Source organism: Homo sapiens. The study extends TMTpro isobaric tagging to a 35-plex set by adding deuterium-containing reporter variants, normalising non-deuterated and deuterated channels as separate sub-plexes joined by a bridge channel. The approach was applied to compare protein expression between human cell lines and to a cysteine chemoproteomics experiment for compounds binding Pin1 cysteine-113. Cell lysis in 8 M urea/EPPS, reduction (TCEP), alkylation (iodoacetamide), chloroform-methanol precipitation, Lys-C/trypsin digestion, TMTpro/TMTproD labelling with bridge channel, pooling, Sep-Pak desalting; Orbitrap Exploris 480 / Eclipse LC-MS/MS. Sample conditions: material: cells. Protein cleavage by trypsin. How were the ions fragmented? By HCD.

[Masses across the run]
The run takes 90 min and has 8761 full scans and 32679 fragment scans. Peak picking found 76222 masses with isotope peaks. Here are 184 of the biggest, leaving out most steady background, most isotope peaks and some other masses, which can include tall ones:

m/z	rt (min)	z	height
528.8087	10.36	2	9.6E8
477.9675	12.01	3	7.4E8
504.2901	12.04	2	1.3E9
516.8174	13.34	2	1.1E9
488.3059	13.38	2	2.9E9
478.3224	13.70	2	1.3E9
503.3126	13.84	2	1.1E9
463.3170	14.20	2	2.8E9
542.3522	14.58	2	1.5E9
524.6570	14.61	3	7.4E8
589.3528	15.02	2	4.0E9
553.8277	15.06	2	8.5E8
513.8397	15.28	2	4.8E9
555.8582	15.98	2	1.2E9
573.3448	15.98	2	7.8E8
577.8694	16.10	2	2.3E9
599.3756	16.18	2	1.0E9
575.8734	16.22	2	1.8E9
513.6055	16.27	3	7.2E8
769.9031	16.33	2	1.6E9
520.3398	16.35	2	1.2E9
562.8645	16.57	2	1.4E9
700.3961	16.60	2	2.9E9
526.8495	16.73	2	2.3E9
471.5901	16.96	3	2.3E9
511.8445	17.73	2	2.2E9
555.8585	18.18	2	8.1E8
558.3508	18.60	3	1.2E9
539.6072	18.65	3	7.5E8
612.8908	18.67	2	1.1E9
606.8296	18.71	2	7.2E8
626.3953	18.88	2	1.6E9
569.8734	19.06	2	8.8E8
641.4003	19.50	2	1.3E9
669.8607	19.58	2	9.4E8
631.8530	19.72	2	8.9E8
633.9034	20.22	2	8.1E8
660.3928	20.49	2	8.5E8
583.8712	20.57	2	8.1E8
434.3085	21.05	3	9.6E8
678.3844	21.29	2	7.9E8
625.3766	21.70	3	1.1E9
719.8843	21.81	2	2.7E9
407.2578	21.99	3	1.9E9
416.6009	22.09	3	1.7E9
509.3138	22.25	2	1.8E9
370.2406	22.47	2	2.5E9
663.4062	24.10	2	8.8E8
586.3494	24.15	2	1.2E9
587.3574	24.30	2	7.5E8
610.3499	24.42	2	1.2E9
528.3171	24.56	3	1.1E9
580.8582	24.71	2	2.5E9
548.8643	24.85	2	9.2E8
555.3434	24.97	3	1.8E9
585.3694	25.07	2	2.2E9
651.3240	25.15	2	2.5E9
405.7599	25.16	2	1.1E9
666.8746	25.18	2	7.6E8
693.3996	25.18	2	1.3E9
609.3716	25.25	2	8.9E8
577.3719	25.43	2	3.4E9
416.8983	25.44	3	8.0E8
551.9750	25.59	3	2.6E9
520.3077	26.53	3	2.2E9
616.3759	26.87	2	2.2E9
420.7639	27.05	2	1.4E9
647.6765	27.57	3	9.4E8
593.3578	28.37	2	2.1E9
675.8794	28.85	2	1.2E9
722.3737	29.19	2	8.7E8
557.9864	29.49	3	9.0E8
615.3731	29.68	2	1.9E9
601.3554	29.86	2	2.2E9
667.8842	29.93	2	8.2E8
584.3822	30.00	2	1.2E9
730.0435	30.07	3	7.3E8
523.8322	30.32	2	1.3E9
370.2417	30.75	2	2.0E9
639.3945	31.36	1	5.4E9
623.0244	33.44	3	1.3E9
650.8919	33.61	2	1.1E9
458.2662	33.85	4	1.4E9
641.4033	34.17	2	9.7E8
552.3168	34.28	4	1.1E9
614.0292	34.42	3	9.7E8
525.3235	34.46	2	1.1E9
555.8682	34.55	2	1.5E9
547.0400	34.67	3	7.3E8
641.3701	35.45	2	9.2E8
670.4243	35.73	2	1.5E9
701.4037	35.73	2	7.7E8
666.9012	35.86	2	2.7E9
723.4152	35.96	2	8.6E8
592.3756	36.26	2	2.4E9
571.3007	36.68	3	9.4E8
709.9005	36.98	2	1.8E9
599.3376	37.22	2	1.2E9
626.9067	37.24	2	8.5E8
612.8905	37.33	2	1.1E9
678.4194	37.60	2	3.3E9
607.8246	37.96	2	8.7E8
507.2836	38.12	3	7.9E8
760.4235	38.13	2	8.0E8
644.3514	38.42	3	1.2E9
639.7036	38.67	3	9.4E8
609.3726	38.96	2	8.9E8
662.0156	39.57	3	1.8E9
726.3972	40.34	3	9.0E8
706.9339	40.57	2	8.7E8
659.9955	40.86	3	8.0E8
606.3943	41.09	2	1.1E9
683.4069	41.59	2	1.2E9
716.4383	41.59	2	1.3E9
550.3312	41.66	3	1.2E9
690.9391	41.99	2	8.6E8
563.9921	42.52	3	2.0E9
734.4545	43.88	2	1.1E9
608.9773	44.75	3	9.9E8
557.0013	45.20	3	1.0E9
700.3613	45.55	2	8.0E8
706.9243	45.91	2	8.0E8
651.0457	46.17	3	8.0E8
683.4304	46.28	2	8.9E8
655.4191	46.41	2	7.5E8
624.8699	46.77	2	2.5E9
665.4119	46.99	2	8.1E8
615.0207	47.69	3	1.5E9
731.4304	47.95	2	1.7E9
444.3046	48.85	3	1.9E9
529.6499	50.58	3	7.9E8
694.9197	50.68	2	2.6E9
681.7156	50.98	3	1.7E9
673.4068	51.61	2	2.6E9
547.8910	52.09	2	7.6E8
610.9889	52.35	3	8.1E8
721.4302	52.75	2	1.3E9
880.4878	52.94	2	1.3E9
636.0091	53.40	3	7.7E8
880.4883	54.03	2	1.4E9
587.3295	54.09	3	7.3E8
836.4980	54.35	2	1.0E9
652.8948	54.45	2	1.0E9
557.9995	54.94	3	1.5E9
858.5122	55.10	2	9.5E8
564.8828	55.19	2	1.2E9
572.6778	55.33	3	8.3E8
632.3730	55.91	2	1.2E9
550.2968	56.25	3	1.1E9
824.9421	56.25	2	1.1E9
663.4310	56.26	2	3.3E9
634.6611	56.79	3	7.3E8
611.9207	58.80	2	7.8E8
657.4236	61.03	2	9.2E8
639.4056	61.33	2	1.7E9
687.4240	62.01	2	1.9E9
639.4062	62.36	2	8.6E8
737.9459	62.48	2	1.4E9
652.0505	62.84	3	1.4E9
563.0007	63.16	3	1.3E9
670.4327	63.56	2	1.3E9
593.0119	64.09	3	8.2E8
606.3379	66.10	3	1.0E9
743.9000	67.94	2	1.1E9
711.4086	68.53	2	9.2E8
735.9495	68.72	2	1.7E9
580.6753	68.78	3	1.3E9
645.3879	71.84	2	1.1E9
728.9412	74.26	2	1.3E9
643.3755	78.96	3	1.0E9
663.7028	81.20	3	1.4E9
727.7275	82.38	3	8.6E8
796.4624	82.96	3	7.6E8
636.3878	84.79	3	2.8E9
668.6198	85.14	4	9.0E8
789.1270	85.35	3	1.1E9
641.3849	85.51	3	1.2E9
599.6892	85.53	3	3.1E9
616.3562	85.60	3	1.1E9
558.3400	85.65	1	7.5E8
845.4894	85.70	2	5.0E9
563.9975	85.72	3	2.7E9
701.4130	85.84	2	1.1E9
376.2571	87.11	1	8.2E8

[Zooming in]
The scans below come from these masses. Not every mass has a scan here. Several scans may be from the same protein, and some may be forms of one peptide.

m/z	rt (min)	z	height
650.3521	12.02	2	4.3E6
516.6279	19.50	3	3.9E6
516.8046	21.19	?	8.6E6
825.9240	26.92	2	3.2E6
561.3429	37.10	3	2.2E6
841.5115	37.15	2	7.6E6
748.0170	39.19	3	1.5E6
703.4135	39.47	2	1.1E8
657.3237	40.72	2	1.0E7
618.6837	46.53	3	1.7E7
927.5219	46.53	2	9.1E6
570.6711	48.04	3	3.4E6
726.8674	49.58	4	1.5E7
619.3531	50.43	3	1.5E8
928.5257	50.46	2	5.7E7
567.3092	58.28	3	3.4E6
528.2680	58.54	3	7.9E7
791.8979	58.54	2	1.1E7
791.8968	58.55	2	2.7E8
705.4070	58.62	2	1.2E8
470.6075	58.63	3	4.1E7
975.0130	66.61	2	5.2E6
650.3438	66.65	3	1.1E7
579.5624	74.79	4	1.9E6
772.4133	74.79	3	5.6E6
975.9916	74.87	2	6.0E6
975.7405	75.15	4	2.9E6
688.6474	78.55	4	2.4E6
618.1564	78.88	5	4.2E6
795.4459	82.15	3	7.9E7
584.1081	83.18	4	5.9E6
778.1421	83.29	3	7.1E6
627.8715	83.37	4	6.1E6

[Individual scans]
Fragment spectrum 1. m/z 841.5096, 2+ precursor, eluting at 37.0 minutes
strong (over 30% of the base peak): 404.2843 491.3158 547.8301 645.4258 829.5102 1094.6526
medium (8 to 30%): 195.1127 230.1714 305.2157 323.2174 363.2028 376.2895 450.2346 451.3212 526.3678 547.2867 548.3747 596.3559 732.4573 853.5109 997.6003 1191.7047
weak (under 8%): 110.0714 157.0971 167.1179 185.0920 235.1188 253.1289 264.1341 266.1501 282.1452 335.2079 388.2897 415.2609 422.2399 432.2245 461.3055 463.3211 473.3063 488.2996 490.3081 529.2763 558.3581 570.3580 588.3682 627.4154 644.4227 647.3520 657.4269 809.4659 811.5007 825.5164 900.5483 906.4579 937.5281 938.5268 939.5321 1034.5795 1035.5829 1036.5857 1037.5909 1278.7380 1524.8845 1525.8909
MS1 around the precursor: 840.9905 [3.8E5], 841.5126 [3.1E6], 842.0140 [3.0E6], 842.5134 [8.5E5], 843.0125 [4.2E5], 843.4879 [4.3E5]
Peak labels:
  451.32 y1
  548.37 y2
  645.43 y3
  732.46 y4
  829.51 y5
  415.26 y5++
  900.55 y6
  997.60 y7
  1094.65 y8
  547.83 y8++
  1191.70 y9
  596.36 y9++
  1278.74 y10
  404.28 b1
  491.32 b2
  588.37 b3
  853.51 b6
  1037.59 b8
  627.42 y3-H2O
  811.50 y5-H2O
  473.31 b2-H2O
  570.36 b3-H2O
  376.29 a1
  463.32 a2
  825.52 a6
  157.10 SP-CO internal
  167.12 PP-CO internal
  185.09 SP internal
  195.11 PP internal
  264.13 SPP-H2O internal
  266.15 PPA internal
  282.15 SPP internal
  363.20 PPPA internal
  450.23 PPAPS internal
  547.29 PPPAPS internal
  305.22 intact tag
Top candidate: (tmtpro)-VSPPPAPSPPK(tmtpro)
Probability: 0.99

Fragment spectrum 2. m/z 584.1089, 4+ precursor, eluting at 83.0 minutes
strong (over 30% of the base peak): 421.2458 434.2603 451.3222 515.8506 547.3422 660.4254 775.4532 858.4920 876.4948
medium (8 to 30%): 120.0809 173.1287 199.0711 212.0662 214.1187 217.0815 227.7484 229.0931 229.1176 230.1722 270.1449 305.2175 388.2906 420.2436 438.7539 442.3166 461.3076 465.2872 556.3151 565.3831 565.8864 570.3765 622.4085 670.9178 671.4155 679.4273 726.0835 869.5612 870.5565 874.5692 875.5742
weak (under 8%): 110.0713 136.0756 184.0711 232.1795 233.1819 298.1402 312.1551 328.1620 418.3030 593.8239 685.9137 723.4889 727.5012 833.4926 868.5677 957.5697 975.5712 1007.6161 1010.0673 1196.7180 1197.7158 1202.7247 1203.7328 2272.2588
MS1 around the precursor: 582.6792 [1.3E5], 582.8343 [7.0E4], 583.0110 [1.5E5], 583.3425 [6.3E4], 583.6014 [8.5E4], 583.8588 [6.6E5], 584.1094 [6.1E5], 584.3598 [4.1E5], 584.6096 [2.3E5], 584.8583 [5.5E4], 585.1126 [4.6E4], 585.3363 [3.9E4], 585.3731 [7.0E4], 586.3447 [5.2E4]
Peak labels:
  451.32 y1
  442.32 y2++
  515.85 y3++
  565.38 y4++
  622.41 y5++
  679.43 y6++
  434.26 b1
  547.34 b2
  660.43 b3
  775.45 b4
  876.49 b5
  975.57 b6
  670.92 y6-NH3++
  858.49 b5-H2O
  957.57 b6-H2O
  199.07 DT-H2O internal
  214.12 VN internal
  217.08 DT internal
  229.09 NN internal
  229.12 LD internal
  328.16 VNN internal
  120.08 imm F
  305.22 intact tag
  565.89 y4++ M+1
  671.42 y6-NH3++ M+1
Top candidate: (tmtpro)-ELLDTVNNVFK(tmtpro)K(tmtpro) with an M+1 precursor
Probability: 0.99

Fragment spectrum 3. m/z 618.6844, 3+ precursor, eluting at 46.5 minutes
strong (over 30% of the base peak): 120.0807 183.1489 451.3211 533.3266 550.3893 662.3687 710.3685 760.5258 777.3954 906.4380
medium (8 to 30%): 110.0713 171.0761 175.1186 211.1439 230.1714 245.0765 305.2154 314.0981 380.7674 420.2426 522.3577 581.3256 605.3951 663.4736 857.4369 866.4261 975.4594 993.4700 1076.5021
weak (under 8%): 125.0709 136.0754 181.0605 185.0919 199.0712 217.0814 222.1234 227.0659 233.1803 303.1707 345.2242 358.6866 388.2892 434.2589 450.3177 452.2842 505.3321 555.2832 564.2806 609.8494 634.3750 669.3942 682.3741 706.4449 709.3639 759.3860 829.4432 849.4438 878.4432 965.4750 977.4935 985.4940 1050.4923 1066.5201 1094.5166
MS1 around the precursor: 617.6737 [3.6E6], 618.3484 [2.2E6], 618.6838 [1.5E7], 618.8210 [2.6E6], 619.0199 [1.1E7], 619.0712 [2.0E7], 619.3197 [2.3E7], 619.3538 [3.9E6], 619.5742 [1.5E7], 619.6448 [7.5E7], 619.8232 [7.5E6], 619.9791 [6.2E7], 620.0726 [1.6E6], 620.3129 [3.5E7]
Peak labels:
  451.32 y1
  550.39 y2
  663.47 y3
  760.53 y4
  380.77 y4++
  420.24 b1
  533.33 b2
  662.37 b3
  777.40 b4
  906.44 b5
  993.47 b6
  1094.52 b7
  759.39 b4-H2O
  975.46 b6-H2O
  1076.50 b7-H2O
  505.33 a2
  634.38 a3
  878.44 a5
  965.48 a6
  1066.52 a7
  183.15 PI-CO internal
  199.07 ES-H2O internal
  211.14 PI internal
  217.08 ES internal
  227.07 ED-H2O internal
  245.08 ED internal
  305.22 intact tag
Top candidate: (tmtpro)-DLEDESTPIVK(tmtpro)
Probability: 0.99

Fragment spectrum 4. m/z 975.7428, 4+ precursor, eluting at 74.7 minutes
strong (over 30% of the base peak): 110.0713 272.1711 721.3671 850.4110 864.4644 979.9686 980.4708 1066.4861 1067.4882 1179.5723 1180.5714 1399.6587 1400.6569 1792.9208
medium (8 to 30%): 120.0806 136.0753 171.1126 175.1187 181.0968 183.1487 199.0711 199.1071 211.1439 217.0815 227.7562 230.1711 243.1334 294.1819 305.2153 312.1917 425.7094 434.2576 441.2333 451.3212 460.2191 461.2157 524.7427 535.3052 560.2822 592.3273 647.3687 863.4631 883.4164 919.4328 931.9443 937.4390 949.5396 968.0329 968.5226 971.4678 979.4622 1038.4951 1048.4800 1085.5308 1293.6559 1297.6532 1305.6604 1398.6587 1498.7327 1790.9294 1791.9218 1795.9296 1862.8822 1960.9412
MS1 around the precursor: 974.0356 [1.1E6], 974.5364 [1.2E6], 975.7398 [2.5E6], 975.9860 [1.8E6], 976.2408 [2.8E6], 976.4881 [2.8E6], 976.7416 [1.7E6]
Peak labels:
  175.12 y1
  272.17 y2
  979.46 y8
  1398.66 y12
  434.26 b1
  535.31 b2
  592.33 b3
  721.37 b4
  850.41 b5
  937.44 b6
  1066.49 b7
  1179.57 b8
  919.43 b6-H2O
  1048.48 b7-H2O
  1038.50 a7
  294.18 IPT-H2O internal
  312.19 IPT internal
  441.23 PTLE internal
  461.22 PPHE internal
  560.28 PPHEV internal
  110.07 imm H
  120.08 imm F
  305.22 intact tag
  1067.49 b7 M+1
  1180.57 b8 M+1
Top candidate: (tmtpro)-ETGEESEIIPTLEPLPPHEVPGHQSVFMNEPR
Probability: 0.90

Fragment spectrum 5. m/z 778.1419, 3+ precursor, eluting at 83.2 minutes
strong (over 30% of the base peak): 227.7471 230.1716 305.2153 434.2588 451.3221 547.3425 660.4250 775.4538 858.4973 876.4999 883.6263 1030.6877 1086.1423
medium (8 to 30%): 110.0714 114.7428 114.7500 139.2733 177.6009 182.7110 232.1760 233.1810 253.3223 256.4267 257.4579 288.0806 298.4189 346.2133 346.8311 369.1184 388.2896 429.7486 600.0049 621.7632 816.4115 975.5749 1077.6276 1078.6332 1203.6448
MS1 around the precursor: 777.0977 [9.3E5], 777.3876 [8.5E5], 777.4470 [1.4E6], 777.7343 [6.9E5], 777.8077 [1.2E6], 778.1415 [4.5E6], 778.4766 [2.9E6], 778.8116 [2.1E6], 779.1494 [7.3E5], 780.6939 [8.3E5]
Peak labels:
  451.32 y1
  883.63 y2
  1030.69 y3
  434.26 b1
  547.34 b2
  660.43 b3
  775.45 b4
  876.50 b5
  975.57 b6
  1203.64 b8
  858.50 b5-H2O
  305.22 intact tag
Top candidate: (tmtpro)-ELLDTVNNVFK(tmtpro)K(tmtpro)
Probability: 0.99

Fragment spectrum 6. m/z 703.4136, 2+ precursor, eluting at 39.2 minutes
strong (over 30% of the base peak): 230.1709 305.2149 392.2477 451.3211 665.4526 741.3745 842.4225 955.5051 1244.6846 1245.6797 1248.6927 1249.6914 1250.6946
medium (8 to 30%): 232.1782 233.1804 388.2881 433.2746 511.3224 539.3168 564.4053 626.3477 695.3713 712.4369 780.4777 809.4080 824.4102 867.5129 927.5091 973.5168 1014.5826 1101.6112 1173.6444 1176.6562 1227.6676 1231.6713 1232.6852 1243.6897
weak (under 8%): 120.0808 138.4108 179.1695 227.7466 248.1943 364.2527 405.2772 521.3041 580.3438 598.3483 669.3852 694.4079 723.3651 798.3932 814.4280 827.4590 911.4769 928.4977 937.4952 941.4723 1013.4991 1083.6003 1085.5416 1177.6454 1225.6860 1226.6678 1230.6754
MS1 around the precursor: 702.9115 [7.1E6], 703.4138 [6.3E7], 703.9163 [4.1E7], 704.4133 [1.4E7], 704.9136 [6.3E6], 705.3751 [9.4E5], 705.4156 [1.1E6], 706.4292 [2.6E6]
Peak labels:
  451.32 y1
  564.41 y2
  665.45 y3
  780.48 y4
  867.51 y5
  1014.58 y6
  392.25 b1
  539.32 b2
  626.35 b3
  741.37 b4
  842.42 b5
  955.51 b6
  521.30 b2-H2O
  723.37 b4-H2O
  824.41 b5-H2O
  937.50 b6-H2O
  364.25 a1
  511.32 a2
  598.35 a3
  814.43 a5
  927.51 a6
  694.41 prec-H2O++
  120.08 imm F
  305.21 intact tag
Top candidate: (tmtpro)-SFSDTLK(tmtpro)
Probability: 0.99

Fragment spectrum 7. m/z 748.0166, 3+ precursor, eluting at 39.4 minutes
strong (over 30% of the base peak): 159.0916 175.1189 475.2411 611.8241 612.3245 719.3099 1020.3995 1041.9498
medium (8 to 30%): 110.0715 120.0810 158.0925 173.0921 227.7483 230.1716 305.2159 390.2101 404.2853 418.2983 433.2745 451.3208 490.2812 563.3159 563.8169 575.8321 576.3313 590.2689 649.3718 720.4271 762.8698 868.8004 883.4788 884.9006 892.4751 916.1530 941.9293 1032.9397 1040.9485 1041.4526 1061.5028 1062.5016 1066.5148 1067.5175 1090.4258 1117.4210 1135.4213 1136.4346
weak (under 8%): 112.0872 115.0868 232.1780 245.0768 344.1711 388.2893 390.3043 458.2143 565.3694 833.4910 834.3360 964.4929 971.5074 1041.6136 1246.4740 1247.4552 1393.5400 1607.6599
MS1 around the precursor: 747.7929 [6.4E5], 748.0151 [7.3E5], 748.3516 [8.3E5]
Peak labels:
  175.12 y1
  475.24 y4
  590.27 y5
  719.31 y6
  834.34 y7
  1020.40 y9
  1135.42 y10
  418.30 b1
  565.37 b2
  490.28 b5++
  611.82 b7++
  158.09 y1-NH3
  344.17 y2-NH3
  458.21 y4-NH3
  1117.42 y10-H2O
  1246.47 y11-NH3
  833.49 b4-NH3
  390.30 a1
  245.08 ED internal
  112.09 imm R-NH3
  120.08 imm F
  159.09 imm W
  305.22 intact tag
  612.32 b7++ M+1
  1136.43 y10 M+1
Top candidate: (tmtpro)-IFREEQN(deam)GEDEDGGWR
Probability: 0.99

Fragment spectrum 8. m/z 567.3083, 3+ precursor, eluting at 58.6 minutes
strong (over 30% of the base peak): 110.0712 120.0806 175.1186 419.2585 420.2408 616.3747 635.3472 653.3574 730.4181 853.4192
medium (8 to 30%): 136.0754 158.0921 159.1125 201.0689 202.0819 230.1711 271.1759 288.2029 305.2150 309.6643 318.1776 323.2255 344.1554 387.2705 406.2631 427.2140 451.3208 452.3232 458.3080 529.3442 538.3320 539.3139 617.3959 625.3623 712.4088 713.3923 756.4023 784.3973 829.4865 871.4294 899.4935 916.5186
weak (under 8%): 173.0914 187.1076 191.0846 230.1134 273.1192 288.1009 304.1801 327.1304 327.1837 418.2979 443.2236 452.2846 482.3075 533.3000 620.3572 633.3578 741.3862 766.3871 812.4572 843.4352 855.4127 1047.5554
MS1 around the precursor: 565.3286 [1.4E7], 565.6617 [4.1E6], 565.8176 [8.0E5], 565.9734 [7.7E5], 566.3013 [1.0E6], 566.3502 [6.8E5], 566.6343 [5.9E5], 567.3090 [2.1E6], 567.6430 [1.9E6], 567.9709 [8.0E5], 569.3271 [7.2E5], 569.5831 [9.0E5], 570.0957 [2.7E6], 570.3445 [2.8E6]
Peak labels:
  175.12 y1
  288.20 y2
  387.27 y3
  458.31 y4
  529.34 y5
  616.37 y6
  730.42 y7
  829.49 y8
  916.52 y9
  1047.56 y10
  419.26 b1
  653.36 b3
  784.40 b4
  871.43 b5
  158.09 y1-NH3
  271.18 y2-NH3
  712.41 y7-H2O
  713.39 y7-NH3
  812.46 y8-NH3
  899.49 y9-NH3
  635.35 b3-H2O
  766.39 b4-H2O
  853.42 b5-H2O
  538.33 a2
  625.36 a3
  756.40 a4
  843.44 a5
  159.11 SV-CO internal
  187.11 SV internal
  202.08 NS internal
  230.11 SAA internal
  273.12 NSA internal
  344.16 NSAA internal
  120.08 imm F
  305.22 intact tag
Top candidate: (tmtpro)-NFSMSVNSAAVLR
Probability: 0.99

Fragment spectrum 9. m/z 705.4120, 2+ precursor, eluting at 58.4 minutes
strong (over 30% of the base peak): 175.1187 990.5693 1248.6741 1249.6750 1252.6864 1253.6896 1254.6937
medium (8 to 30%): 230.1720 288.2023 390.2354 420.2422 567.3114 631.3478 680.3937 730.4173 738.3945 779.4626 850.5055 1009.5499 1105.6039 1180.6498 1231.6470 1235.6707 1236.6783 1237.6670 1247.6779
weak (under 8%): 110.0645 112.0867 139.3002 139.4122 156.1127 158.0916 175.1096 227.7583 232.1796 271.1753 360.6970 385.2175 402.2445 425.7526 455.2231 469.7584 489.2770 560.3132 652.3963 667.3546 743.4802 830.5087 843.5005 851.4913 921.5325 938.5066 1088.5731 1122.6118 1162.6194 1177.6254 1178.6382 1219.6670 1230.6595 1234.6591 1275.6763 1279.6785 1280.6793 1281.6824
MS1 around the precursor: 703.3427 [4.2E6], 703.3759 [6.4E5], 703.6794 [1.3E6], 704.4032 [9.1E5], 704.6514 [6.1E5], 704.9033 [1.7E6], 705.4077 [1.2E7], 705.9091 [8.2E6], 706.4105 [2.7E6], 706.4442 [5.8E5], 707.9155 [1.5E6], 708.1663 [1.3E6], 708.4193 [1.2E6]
Peak labels:
  175.12 y1
  288.20 y2
  402.24 y3
  489.28 y4
  560.31 y5
  631.35 y6
  730.42 y7
  843.50 y8
  990.57 y9
  420.24 b1
  567.31 b2
  680.39 b3
  779.46 b4
  850.51 b5
  921.53 b6
  1122.61 b8
  158.09 y1-NH3
  271.18 y2-NH3
  385.22 y3-NH3
  652.40 a3
  112.09 imm R-NH3
Top candidate: (tmtpro)-DFIVAASNLR
Probability: 0.90

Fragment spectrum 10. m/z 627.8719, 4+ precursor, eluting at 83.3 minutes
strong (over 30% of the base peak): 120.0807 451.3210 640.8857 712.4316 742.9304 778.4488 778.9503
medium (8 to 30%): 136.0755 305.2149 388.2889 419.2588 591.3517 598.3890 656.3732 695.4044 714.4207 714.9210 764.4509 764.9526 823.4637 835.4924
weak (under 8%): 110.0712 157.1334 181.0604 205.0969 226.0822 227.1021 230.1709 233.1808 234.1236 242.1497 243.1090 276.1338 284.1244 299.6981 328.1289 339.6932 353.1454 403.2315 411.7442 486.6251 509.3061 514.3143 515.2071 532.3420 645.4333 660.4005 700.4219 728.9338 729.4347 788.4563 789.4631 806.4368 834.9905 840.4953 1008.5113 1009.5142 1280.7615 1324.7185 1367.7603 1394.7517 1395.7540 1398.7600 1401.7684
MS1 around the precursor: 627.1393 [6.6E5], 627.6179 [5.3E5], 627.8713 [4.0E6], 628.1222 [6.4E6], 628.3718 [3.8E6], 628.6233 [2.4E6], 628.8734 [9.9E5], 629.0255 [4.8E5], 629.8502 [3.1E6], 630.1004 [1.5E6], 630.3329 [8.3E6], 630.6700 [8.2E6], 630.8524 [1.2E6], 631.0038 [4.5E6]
Peak labels:
  451.32 y1
  598.39 y2
  299.70 y2++
  712.43 y3
  840.50 y4
  645.43 b3
  514.31 b7++
  591.35 b9++
  1280.76 b10
  640.89 b10++
  714.42 b11++
  742.93 b12++
  778.45 b13++
  834.99 b14++
  695.40 y3-NH3
  823.46 y4-NH3
  1367.76 y10-NH3
  205.10 FG internal
  242.15 LQ internal
  243.11 QN internal
  276.13 FGA internal
  120.08 imm F
  305.21 intact tag
  714.92 b11++ M+1
  778.95 b13++ M+1
  835.49 b14++ M+1
Top candidate: (tmtpro)-ALRPPTSPGVFGALQNFK(tmtpro)
Probability: 0.99

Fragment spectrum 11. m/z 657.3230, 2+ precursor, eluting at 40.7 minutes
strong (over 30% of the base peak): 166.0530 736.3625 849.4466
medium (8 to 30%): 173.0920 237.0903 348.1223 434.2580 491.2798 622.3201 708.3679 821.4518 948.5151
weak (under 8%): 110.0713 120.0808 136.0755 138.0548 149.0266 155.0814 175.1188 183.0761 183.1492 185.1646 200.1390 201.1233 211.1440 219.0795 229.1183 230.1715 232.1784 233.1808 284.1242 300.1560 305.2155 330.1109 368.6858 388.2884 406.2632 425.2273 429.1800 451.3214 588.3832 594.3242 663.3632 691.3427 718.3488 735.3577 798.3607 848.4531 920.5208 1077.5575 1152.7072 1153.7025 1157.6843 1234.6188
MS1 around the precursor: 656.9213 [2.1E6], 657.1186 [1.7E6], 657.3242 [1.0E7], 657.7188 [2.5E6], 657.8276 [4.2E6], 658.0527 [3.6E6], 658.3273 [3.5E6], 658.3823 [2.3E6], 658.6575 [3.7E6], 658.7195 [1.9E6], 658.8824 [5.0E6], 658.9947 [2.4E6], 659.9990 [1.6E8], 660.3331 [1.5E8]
Peak labels:
  166.05 y1
  237.09 y2
  434.26 b1
  491.28 b2
  622.32 b3
  736.36 b4
  849.45 b5
  948.52 b6
  1077.56 b7
  173.09 y2-CH4SO
  219.08 y2-H2O
  348.12 y3-H2O
  718.35 b4-H2O
  406.26 a1
  594.32 a3
  708.37 a4
  821.45 a5
  920.52 a6
  201.12 VE-CO internal
  229.12 VE internal
  300.16 VEA internal
  305.22 intact tag
Top candidate: (tmtpro)-EGMNIVEAM(ox)
Probability: 0.99

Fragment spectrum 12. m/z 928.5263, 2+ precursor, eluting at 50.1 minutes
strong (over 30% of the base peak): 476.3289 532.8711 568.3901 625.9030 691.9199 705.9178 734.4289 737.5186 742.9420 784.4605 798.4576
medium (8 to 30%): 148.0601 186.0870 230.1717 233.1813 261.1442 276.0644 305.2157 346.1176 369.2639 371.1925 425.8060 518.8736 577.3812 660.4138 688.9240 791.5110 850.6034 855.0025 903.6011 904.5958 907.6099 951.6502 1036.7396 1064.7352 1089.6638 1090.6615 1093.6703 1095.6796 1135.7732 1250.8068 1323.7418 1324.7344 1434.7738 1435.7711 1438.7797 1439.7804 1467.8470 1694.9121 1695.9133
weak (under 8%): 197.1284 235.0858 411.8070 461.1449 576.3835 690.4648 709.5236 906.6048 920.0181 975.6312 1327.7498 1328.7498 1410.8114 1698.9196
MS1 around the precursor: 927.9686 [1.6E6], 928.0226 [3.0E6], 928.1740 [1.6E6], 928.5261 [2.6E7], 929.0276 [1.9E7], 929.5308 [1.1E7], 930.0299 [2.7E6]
Peak labels:
  148.06 y1
  261.14 y2
  737.52 b1
  850.60 b2
  951.65 b3
  1064.74 b4
  1135.77 b5
  568.39 b5++
  1250.81 b6
  625.90 b6++
  705.92 b7++
  1467.85 b8
  734.43 b8++
  798.46 b9++
  855.00 b10++
  371.19 y3-H2O
  709.52 a1
  1036.74 a4
  920.02 prec-NH3++
  186.09 GQ internal
  276.06 DC(cam) internal
  346.12 C(cam)GQ internal
  461.14 DC(cam)GQ internal
  305.22 intact tag
Top candidate: (tmtpro)-K(tmtpro)ITIADC(cam)GQLE
Probability: 0.99

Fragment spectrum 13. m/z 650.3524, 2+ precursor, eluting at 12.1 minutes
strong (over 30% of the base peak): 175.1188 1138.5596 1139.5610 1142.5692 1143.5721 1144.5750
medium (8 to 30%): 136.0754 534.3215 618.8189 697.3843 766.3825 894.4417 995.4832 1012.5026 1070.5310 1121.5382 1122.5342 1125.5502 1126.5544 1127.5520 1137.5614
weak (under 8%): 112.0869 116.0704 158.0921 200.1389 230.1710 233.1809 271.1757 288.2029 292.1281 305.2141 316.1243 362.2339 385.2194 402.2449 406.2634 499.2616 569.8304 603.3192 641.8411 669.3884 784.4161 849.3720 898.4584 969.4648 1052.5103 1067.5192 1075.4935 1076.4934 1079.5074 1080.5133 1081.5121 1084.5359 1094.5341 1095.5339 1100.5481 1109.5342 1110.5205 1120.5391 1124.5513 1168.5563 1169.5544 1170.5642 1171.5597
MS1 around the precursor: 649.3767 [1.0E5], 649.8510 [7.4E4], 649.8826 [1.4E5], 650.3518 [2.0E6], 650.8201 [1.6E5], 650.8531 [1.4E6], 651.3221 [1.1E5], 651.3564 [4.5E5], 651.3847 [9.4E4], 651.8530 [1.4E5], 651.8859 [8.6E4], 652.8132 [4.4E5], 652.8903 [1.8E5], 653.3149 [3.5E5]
Peak labels:
  175.12 y1
  288.20 y2
  402.24 y3
  603.32 y5
  766.38 y6
  894.44 y7
  406.26 b1
  534.32 b2
  697.38 b3
  784.42 b4
  898.46 b5
  1012.50 b6
  158.09 y1-NH3
  271.18 y2-NH3
  385.22 y3-NH3
  499.26 y4-NH3
  995.48 b6-NH3
  669.39 a3
  641.84 prec-NH3++
  316.12 SNN internal
  112.09 imm R-NH3
  136.08 imm Y
  305.21 intact tag
Top candidate: (tmtpro)-TQYSNNIR
Probability: 0.99

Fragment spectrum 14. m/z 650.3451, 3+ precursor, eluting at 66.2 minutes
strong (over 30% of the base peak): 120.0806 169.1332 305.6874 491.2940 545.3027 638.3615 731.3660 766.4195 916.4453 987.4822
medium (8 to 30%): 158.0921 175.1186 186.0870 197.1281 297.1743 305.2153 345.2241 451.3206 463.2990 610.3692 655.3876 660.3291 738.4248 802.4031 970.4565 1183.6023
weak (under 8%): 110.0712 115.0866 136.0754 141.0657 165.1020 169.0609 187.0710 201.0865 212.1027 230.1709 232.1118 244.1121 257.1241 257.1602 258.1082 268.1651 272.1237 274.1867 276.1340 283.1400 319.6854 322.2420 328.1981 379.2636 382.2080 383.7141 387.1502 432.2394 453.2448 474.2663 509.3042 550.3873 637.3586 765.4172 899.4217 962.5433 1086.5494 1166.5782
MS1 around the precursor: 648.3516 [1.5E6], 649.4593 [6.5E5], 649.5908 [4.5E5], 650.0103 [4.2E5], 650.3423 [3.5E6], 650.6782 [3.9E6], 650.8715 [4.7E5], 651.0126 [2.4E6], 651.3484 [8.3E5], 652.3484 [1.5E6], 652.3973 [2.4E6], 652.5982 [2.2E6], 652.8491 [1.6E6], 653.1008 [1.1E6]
Peak labels:
  175.12 y1
  274.19 y2
  345.22 y3
  474.27 y4
  545.30 y5
  660.33 y6
  731.37 y7
  802.40 y8
  916.45 y9
  987.48 y10
  1086.55 y11
  1183.60 y12
  491.29 b1
  638.36 b2
  766.42 b3
  962.54 b5
  158.09 y1-NH3
  257.16 y2-NH3
  328.20 y3-NH3
  899.42 y9-NH3
  970.46 y10-NH3
  1166.58 y12-NH3
  463.30 a1
  610.37 a2
  738.42 a3
  169.13 PV-CO internal
  186.09 AN internal
  187.07 AD internal
  197.13 PV internal
  201.09 AE internal
  257.12 ANA internal
  258.11 AAD internal
  268.17 PVA internal
  272.12 AEA internal
  276.13 FQ internal
  382.21 PVAN internal
  387.15 ADAE internal
  453.24 PVANA internal
  120.08 imm F
  305.22 intact tag
Top candidate: (tmtpro)-WFQPVANAADAEAVR
Probability: 0.99

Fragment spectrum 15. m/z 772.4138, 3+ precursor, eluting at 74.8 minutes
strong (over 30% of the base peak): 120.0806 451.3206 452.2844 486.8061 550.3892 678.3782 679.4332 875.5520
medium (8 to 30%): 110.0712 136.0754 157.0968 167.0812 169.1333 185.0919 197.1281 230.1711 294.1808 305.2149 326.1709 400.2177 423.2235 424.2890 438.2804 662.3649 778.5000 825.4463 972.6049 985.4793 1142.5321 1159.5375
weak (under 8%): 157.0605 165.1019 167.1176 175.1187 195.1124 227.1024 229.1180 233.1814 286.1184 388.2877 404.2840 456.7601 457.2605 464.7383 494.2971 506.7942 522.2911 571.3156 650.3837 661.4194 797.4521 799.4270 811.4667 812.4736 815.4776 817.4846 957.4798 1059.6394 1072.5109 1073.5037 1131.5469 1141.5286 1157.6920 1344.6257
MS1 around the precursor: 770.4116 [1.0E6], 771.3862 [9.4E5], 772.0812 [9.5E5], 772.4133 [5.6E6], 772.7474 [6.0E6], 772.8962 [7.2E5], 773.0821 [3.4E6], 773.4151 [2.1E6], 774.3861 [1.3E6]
Peak labels:
  451.32 y1
  550.39 y2
  679.43 y3
  778.50 y4
  875.55 y5
  438.28 y5++
  972.60 y6
  486.81 y6++
  1059.64 y7
  452.28 b1
  678.38 b3
  825.45 b4
  985.48 b5
  1072.51 b6
  1159.54 b7
  661.42 y3-H2O
  1141.53 b7-H2O
  424.29 a1
  650.38 a3
  797.45 a4
  957.48 a5
  1131.55 a7
  157.10 SP-CO internal
  167.08 SP-H2O internal
  167.12 PP-CO internal
  169.13 PV-CO internal
  185.09 SP internal
  195.11 PP internal
  197.13 PV internal
  227.10 PE internal
  229.12 VE internal
  294.18 PPV internal
  326.17 PVE internal
  423.22 PPVE internal
  522.29 PPVEV internal
  120.08 imm F
  305.21 intact tag
  1142.53 b7-H2O M+1
Top candidate: (tmtpro)-FPEFC(cam)SSPSPPVEVK(tmtpro)
Probability: 0.99

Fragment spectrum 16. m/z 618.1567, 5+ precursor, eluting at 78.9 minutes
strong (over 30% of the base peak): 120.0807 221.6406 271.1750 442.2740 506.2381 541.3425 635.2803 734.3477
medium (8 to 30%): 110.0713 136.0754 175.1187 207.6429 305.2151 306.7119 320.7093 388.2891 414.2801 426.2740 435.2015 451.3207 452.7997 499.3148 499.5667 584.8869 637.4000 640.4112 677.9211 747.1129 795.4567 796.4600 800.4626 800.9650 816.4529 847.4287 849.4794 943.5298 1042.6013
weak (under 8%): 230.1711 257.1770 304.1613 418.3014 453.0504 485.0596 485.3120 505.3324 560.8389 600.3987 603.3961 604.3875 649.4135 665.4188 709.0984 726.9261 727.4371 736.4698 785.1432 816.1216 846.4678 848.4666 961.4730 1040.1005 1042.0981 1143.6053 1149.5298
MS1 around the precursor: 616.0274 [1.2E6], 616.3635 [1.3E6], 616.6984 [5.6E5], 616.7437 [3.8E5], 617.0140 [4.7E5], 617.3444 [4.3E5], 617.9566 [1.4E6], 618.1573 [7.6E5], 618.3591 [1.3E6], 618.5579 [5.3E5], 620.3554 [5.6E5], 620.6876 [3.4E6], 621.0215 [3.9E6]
Peak labels:
  175.12 y1
  304.16 y2
  435.20 y3
  506.24 y4
  635.28 y5
  734.35 y6
  847.43 y7
  961.47 y8
  816.12 y16+++
  442.27 b1
  221.64 b1++
  541.34 b2
  271.18 b2++
  640.41 b3
  320.71 b3++
  426.27 b6+++
  603.40 b8+++
  665.42 b10+++
  709.10 b11+++
  747.11 b12+++
  414.28 a1
  637.40 FGK(tmtpro) internal
  736.47 VFGK(tmtpro) internal
  110.07 imm H
  120.08 imm F
  305.22 intact tag
  816.45 y16+++ M+1
Top candidate: (tmtpro)-HVVFGK(tmtpro)VK(tmtpro)EGMNIVEAMER with an M+1 precursor
Probability: 0.99

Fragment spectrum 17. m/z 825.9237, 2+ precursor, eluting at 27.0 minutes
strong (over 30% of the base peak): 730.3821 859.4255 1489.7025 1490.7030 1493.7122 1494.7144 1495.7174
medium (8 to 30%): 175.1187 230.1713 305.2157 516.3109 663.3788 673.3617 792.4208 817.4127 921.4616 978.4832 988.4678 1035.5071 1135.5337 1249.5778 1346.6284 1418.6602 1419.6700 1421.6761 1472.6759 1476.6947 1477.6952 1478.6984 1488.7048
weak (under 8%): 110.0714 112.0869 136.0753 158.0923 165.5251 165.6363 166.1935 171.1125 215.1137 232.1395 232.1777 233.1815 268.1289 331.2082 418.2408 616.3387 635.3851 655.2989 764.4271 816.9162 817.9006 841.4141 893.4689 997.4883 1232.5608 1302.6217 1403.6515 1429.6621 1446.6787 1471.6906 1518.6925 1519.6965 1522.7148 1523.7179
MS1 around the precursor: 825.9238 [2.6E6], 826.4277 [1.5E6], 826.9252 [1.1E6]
Peak labels:
  175.12 y1
  232.14 y2
  331.21 y3
  418.24 y4
  616.34 y6
  673.36 y7
  730.38 y8
  859.43 y9
  988.47 y10
  1135.53 y11
  1249.58 y12
  516.31 b2
  663.38 b3
  792.42 b4
  921.46 b5
  978.48 b6
  1035.51 b7
  158.09 y1-NH3
  215.11 y2-NH3
  841.41 y9-H2O
  1232.56 y12-NH3
  1302.62 b10-H2O
  635.39 a3
  764.43 a4
  893.47 a5
  816.92 prec-H2O++
  817.41 prec-NH3++
  112.09 imm R-NH3
  305.22 intact tag
Top candidate: (tmtpro)-PNFEEGGPTSVGR
Probability: 0.99

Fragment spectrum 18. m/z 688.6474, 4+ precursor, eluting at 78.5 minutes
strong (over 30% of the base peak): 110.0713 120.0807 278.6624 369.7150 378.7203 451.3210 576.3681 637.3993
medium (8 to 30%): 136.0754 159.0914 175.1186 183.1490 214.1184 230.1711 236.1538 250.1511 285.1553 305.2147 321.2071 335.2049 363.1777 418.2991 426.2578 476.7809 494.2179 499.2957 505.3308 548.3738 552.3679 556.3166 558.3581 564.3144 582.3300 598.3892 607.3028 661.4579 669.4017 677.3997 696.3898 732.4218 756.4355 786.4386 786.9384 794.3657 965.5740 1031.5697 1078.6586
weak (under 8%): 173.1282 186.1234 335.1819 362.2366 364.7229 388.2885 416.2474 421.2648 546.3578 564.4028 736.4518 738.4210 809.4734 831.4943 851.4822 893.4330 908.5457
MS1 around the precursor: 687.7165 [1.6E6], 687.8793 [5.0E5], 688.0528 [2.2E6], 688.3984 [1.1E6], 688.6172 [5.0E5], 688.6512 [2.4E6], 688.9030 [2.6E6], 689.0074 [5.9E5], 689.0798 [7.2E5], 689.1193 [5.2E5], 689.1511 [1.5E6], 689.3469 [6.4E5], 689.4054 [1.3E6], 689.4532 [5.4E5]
Peak labels:
  451.32 y1
  637.40 y2
  908.55 y5
  965.57 y6
  1078.66 y7
  786.44 y12++
  362.24 b1
  499.30 b2
  250.15 b2++
  556.32 b3
  278.66 b3++
  669.40 b4
  335.20 b4++
  756.44 b5
  378.72 b5++
  738.42 b5-H2O
  369.72 b5-H2O++
  426.26 b6-H2O++
  476.78 b7-H2O++
  363.18 PAGH internal
  494.22 PAGHM internal
  607.30 PAGHMI internal
  110.07 imm H
  159.09 imm W
  305.21 intact tag
  786.94 y12++ M+1
Top candidate: (tmtpro)-GHGLSITPLPAGHMIGGTIWK(tmtpro)
Probability: 0.99

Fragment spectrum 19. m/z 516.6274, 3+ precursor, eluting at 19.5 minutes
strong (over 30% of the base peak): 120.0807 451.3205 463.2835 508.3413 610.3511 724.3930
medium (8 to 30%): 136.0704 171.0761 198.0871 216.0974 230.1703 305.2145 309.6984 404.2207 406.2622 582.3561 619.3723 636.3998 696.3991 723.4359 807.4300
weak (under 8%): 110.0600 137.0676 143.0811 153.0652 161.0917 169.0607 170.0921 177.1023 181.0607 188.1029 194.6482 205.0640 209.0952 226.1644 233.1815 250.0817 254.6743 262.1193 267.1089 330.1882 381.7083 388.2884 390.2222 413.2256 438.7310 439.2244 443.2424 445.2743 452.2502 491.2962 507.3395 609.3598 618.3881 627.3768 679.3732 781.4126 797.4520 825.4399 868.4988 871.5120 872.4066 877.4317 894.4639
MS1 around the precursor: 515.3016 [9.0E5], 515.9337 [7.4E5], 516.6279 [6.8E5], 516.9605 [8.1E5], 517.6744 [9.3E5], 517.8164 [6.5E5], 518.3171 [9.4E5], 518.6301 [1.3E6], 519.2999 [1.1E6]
Peak labels:
  451.32 y1
  226.16 y1++
  508.34 y2
  254.67 y2++
  636.40 y3
  723.44 y4
  406.26 b1
  463.28 b2
  610.35 b3
  724.39 b4
  825.44 b5
  618.39 y3-H2O
  619.37 y3-NH3
  445.27 b2-H2O
  807.43 b5-H2O
  894.46 b6-H2O
  582.36 a3
  696.40 a4
  797.45 a5
  188.10 NT-CO internal
  198.09 NT-H2O internal
  216.10 NT internal
  262.12 FN internal
  120.08 imm F
  305.21 intact tag
Top candidate: (tmtpro)-TGFNTSQGK(tmtpro)
Probability: 0.99

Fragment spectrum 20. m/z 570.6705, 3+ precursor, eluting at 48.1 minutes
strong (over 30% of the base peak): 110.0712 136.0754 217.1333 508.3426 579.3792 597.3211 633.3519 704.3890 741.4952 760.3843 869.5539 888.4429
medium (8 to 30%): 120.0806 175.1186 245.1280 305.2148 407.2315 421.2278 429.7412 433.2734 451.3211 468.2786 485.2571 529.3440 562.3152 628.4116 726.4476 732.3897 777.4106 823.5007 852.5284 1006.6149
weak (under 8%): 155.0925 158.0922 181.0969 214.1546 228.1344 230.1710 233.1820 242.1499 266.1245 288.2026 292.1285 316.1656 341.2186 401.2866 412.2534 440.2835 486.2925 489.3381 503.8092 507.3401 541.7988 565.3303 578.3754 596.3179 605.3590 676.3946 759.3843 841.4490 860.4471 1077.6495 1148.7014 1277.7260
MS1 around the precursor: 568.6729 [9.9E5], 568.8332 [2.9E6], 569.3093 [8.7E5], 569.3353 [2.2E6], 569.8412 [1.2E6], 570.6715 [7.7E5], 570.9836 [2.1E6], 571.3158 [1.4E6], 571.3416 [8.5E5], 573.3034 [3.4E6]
Peak labels:
  175.12 y1
  288.20 y2
  401.29 y3
  529.34 y4
  628.41 y5
  741.50 y6
  869.55 y7
  1006.61 y8
  503.81 y8++
  1077.65 y9
  1277.73 y11
  433.27 b1
  562.32 b2
  633.35 b3
  704.39 b4
  841.45 b5
  421.23 b5++
  485.26 b6++
  541.80 b7++
  158.09 y1-NH3
  852.53 y7-NH3
  605.36 a3
  676.39 a4
  214.15 QI-CO internal
  228.13 VQ internal
  242.15 QI internal
  266.12 HQ internal
  341.22 QIV internal
  110.07 imm H
  305.21 intact tag
Top candidate: (tmtpro)-QEAAHQIVQLIR
Probability: 0.99

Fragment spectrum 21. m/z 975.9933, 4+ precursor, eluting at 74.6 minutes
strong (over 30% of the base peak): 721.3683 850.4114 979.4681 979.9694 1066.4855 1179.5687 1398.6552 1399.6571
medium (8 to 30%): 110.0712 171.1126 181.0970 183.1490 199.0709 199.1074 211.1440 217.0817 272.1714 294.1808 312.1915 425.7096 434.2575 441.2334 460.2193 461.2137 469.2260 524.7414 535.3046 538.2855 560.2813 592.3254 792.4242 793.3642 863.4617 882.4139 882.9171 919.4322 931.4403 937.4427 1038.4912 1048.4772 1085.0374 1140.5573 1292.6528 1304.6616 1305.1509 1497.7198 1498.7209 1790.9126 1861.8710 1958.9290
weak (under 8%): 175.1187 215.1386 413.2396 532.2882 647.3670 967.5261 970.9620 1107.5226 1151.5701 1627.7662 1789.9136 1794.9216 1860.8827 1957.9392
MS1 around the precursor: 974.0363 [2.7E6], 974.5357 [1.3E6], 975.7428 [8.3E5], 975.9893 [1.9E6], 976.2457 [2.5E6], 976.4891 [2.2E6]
Peak labels:
  175.12 y1
  272.17 y2
  793.36 y6
  979.47 y8
  1107.52 y9
  1398.66 y12
  1497.72 y13
  882.41 y15++
  1860.88 y16
  1957.94 y17
  1304.66 y23++
  434.26 b1
  535.30 b2
  592.33 b3
  721.37 b4
  850.41 b5
  937.44 b6
  1066.49 b7
  1179.57 b8
  1292.65 b9
  970.96 y17-NH3++
  919.43 b6-H2O
  1048.48 b7-H2O
  1038.49 a7
  1151.57 a8
  171.11 PT-CO internal
  181.10 PT-H2O internal
  183.15 IP-CO internal
  199.07 ES-H2O internal
  199.11 PT internal
  211.14 IP internal
  215.14 TL internal
  217.08 ES internal
  294.18 IPT-H2O internal
  312.19 IPT internal
  441.23 PTLE internal
  461.21 PPHE internal
  538.29 PTLEP internal
  560.28 PPHEV internal
  110.07 imm H
  882.92 y15++ M+1
  1399.66 y12 M+1
  1498.72 y13 M+1
  1861.87 y16 M+1
  1958.93 y17 M+1
Top candidate: (tmtpro)-ETGEESEIIPTLEPLPPHEVPGHQSVFMNEPR with an M+1 precursor
Probability: 0.65
Also possible: (tmtpro)-ETGEESEIIPTLEPLPPHEVPGHQ(deam)SVFMNEPR 0.30
The 1 Da shift has two readings: isotope or deamidation.

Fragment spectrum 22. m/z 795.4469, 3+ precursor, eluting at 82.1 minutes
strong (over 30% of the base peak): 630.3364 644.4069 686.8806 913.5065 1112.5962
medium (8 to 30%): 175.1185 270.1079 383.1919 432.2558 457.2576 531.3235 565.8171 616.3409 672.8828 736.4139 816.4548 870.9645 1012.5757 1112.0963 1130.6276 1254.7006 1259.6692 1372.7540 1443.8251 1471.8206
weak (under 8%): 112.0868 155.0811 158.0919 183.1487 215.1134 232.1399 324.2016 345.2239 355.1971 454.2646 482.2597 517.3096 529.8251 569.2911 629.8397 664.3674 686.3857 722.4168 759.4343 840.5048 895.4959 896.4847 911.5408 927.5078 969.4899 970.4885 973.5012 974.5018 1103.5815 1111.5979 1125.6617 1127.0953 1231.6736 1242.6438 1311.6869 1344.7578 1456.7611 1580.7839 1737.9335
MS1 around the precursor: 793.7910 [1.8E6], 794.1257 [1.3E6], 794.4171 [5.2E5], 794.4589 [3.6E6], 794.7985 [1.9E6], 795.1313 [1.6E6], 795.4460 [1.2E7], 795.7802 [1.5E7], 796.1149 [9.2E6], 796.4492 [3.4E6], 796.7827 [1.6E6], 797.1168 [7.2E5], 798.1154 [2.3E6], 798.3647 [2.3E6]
Peak labels:
  175.12 y1
  232.14 y2
  345.22 y3
  432.26 y4
  531.32 y5
  644.41 y6
  759.43 y7
  816.45 y8
  913.51 y9
  457.26 y9++
  1012.58 y10
  1125.66 y11
  1254.70 y12
  1456.76 y14
  1737.93 y17
  324.20 b2++
  1130.63 b7
  565.82 b7++
  1259.67 b8
  630.34 b8++
  1372.75 b9
  686.88 b9++
  1471.82 b10
  736.41 b10++
  870.96 b13++
  927.51 b14++
  158.09 y1-NH3
  215.11 y2-NH3
  895.50 y9-H2O
  896.48 y9-NH3
  840.50 b4-NH3
  911.54 b5-NH3
  1242.64 b8-NH3
  1231.67 a8
  1344.76 a9
  1443.83 a10
  155.08 PG internal
  270.11 PGD internal
  383.19 PGDI internal
  482.26 PGDIV internal
  569.29 PGDIVS internal
  112.09 imm R-NH3
Top candidate: (tmtpro)-WRPIASDEIVPGDIVSIGR
Probability: 0.99

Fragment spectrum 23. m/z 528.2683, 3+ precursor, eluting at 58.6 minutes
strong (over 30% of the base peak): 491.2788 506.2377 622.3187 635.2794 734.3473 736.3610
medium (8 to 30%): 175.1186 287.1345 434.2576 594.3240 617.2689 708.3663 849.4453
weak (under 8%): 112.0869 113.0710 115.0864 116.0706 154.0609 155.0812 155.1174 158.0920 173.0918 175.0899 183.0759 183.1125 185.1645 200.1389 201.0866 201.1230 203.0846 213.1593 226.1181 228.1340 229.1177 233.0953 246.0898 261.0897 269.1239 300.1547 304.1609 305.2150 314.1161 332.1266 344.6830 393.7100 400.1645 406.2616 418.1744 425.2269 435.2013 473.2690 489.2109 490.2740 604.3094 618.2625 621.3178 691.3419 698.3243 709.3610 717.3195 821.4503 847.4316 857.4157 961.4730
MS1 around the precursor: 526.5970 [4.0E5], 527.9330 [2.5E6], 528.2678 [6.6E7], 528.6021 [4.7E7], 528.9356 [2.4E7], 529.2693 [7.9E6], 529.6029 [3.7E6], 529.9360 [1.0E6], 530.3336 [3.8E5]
Compared with scan 11, the neutral mass is about 269.15 Da heavier. Shared peaks include that scan's b1, b2, b3, b4 and b5. Shifted by that mass: scan 11's y1 to 435.20 (y3 here), y2 to 506.24 (y4 here).
Peak labels:
  175.12 y1
  304.16 y2
  435.20 y3
  506.24 y4
  635.28 y5
  734.35 y6
  847.43 y7
  961.47 y8
  434.26 b1
  491.28 b2
  622.32 b3
  736.36 b4
  849.45 b5
  158.09 y1-NH3
  287.13 y2-NH3
  418.17 y3-NH3
  489.21 y4-NH3
  617.27 y5-H2O
  717.32 y6-NH3
  473.27 b2-H2O
  604.31 b3-H2O
  406.26 a1
  594.32 a3
  708.37 a4
  821.45 a5
  173.09 EA-CO internal
  175.09 AM-CO internal
  183.08 EA-H2O internal
  185.16 IV-CO internal
  200.14 NI-CO internal
  201.09 EA internal
  201.12 VE-CO internal
  203.08 AM internal
  213.16 IV internal
  228.13 NI internal
  229.12 VE internal
  233.10 ME-CO internal
  246.09 MN internal
  261.09 ME internal
  300.15 VEA internal
  314.12 EAM-H2O internal
  332.13 EAM internal
  112.09 imm R-NH3
  305.22 intact tag
Top candidate: (tmtpro)-EGMNIVEAMER
Probability: 0.99

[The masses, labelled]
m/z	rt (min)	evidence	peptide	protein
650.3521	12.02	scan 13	(tmtpro)-TQYSNNIR	UBA1
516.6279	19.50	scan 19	(tmtpro)-TGFNTSQGK(tmtpro)	ATP13A1
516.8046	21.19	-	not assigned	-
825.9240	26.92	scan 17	(tmtpro)-PNFEEGGPTSVGR	GIGYF2
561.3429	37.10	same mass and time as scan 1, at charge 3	(tmtpro)-VSPPPAPSPPK(tmtpro)	IRS4
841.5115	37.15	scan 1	(tmtpro)-VSPPPAPSPPK(tmtpro)	IRS4
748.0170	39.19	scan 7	(tmtpro)-IFREEQN(deam)GEDEDGGWR	GIGYF2
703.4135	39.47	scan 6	(tmtpro)-SFSDTLK(tmtpro)	PDCD10
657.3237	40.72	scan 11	(tmtpro)-EGMNIVEAM(ox)	PPIA
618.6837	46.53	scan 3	(tmtpro)-DLEDESTPIVK(tmtpro)	ATP13A1
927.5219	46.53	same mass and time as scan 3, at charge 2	(tmtpro)-DLEDESTPIVK(tmtpro)	ATP13A1
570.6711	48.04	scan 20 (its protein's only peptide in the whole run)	(tmtpro)-QEAAHQIVQLIR	DCLRE1B (rests on one peptide)
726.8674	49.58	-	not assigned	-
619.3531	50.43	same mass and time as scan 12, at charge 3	(tmtpro)-K(tmtpro)ITIADC(cam)GQLE	PPIA
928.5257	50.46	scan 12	(tmtpro)-K(tmtpro)ITIADC(cam)GQLE	PPIA
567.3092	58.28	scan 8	(tmtpro)-NFSMSVNSAAVLR	GIGYF2
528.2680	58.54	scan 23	(tmtpro)-EGMNIVEAMER	PPIA
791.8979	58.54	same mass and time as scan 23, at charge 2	(tmtpro)-EGMNIVEAMER	PPIA
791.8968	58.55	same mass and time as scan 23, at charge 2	(tmtpro)-EGMNIVEAMER	PPIA
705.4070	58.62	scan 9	(tmtpro)-DFIVAASNLR	UBA1
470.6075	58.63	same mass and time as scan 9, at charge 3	(tmtpro)-DFIVAASNLR	UBA1
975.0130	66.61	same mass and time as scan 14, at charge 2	(tmtpro)-WFQPVANAADAEAVR	IRS4
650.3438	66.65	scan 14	(tmtpro)-WFQPVANAADAEAVR	IRS4
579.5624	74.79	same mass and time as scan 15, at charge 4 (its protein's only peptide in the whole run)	(tmtpro)-FPEFC(cam)SSPSPPVEVK(tmtpro)	INTS3 (rests on one peptide)
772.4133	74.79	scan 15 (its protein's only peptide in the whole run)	(tmtpro)-FPEFC(cam)SSPSPPVEVK(tmtpro)	INTS3 (rests on one peptide)
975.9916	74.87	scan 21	(tmtpro)-ETGEESEIIPTLEPLPPHEVPGHQSVFMNEPR with an M+1 precursor (uncertain)	CPSF2
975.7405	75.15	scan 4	(tmtpro)-ETGEESEIIPTLEPLPPHEVPGHQSVFMNEPR	CPSF2
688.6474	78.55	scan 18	(tmtpro)-GHGLSITPLPAGHMIGGTIWK(tmtpro)	CPSF2
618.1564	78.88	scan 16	(tmtpro)-HVVFGK(tmtpro)VK(tmtpro)EGMNIVEAMER with an M+1 precursor	PPIA
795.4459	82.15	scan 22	(tmtpro)-WRPIASDEIVPGDIVSIGR	ATP13A1
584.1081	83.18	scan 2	(tmtpro)-ELLDTVNNVFK(tmtpro)K(tmtpro) with an M+1 precursor	PDCD10
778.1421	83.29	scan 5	(tmtpro)-ELLDTVNNVFK(tmtpro)K(tmtpro)	PDCD10
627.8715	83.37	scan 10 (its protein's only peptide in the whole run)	(tmtpro)-ALRPPTSPGVFGALQNFK(tmtpro)	PHF2 (rests on one peptide)

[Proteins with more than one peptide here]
- Scans 1 and 14: 2 peptides of Insulin receptor substrate 4 (IRS4, O14654). These scans cover residues 750-760 and 1162-1176 of its 1257 residues.
- Scans 2, 5 and 6: 2 peptides of Programmed cell death protein 10 (PDCD10, Q9BUL8). These scans cover residues 140-151 and 173-179 of its 212 residues.
- Scans 3, 19 and 22: 3 peptides of Endoplasmic reticulum transmembrane helix translocase (ATP13A1, Q9HD20). These scans cover residues 309-327, 417-425 and 940-950 of its 1204 residues.
- Scans 4, 18 and 21: 2 peptides of Cleavage and polyadenylation specificity factor subunit 2 (CPSF2, Q9P2I0). These scans cover residues 141-161 and 689-720 of its 782 residues.
- Scans 7, 8 and 17: 3 peptides of GRB10-interacting GYF protein 2 (GIGYF2, Q6Y7W6). These scans cover residues 91-103, 180-192 and 206-221 of its 1299 residues.
- Scans 9 and 13: 2 peptides of Ubiquitin-like modifier-activating enzyme 1 (UBA1, P22314). These scans cover residues 716-723 and 860-869 of its 1058 residues.
- Scans 11, 12, 16 and 23: 4 peptides of Peptidyl-prolyl cis-trans isomerase A (PPIA, P62937). These scans cover residues 126-144 and 155-165 of its 165 residues.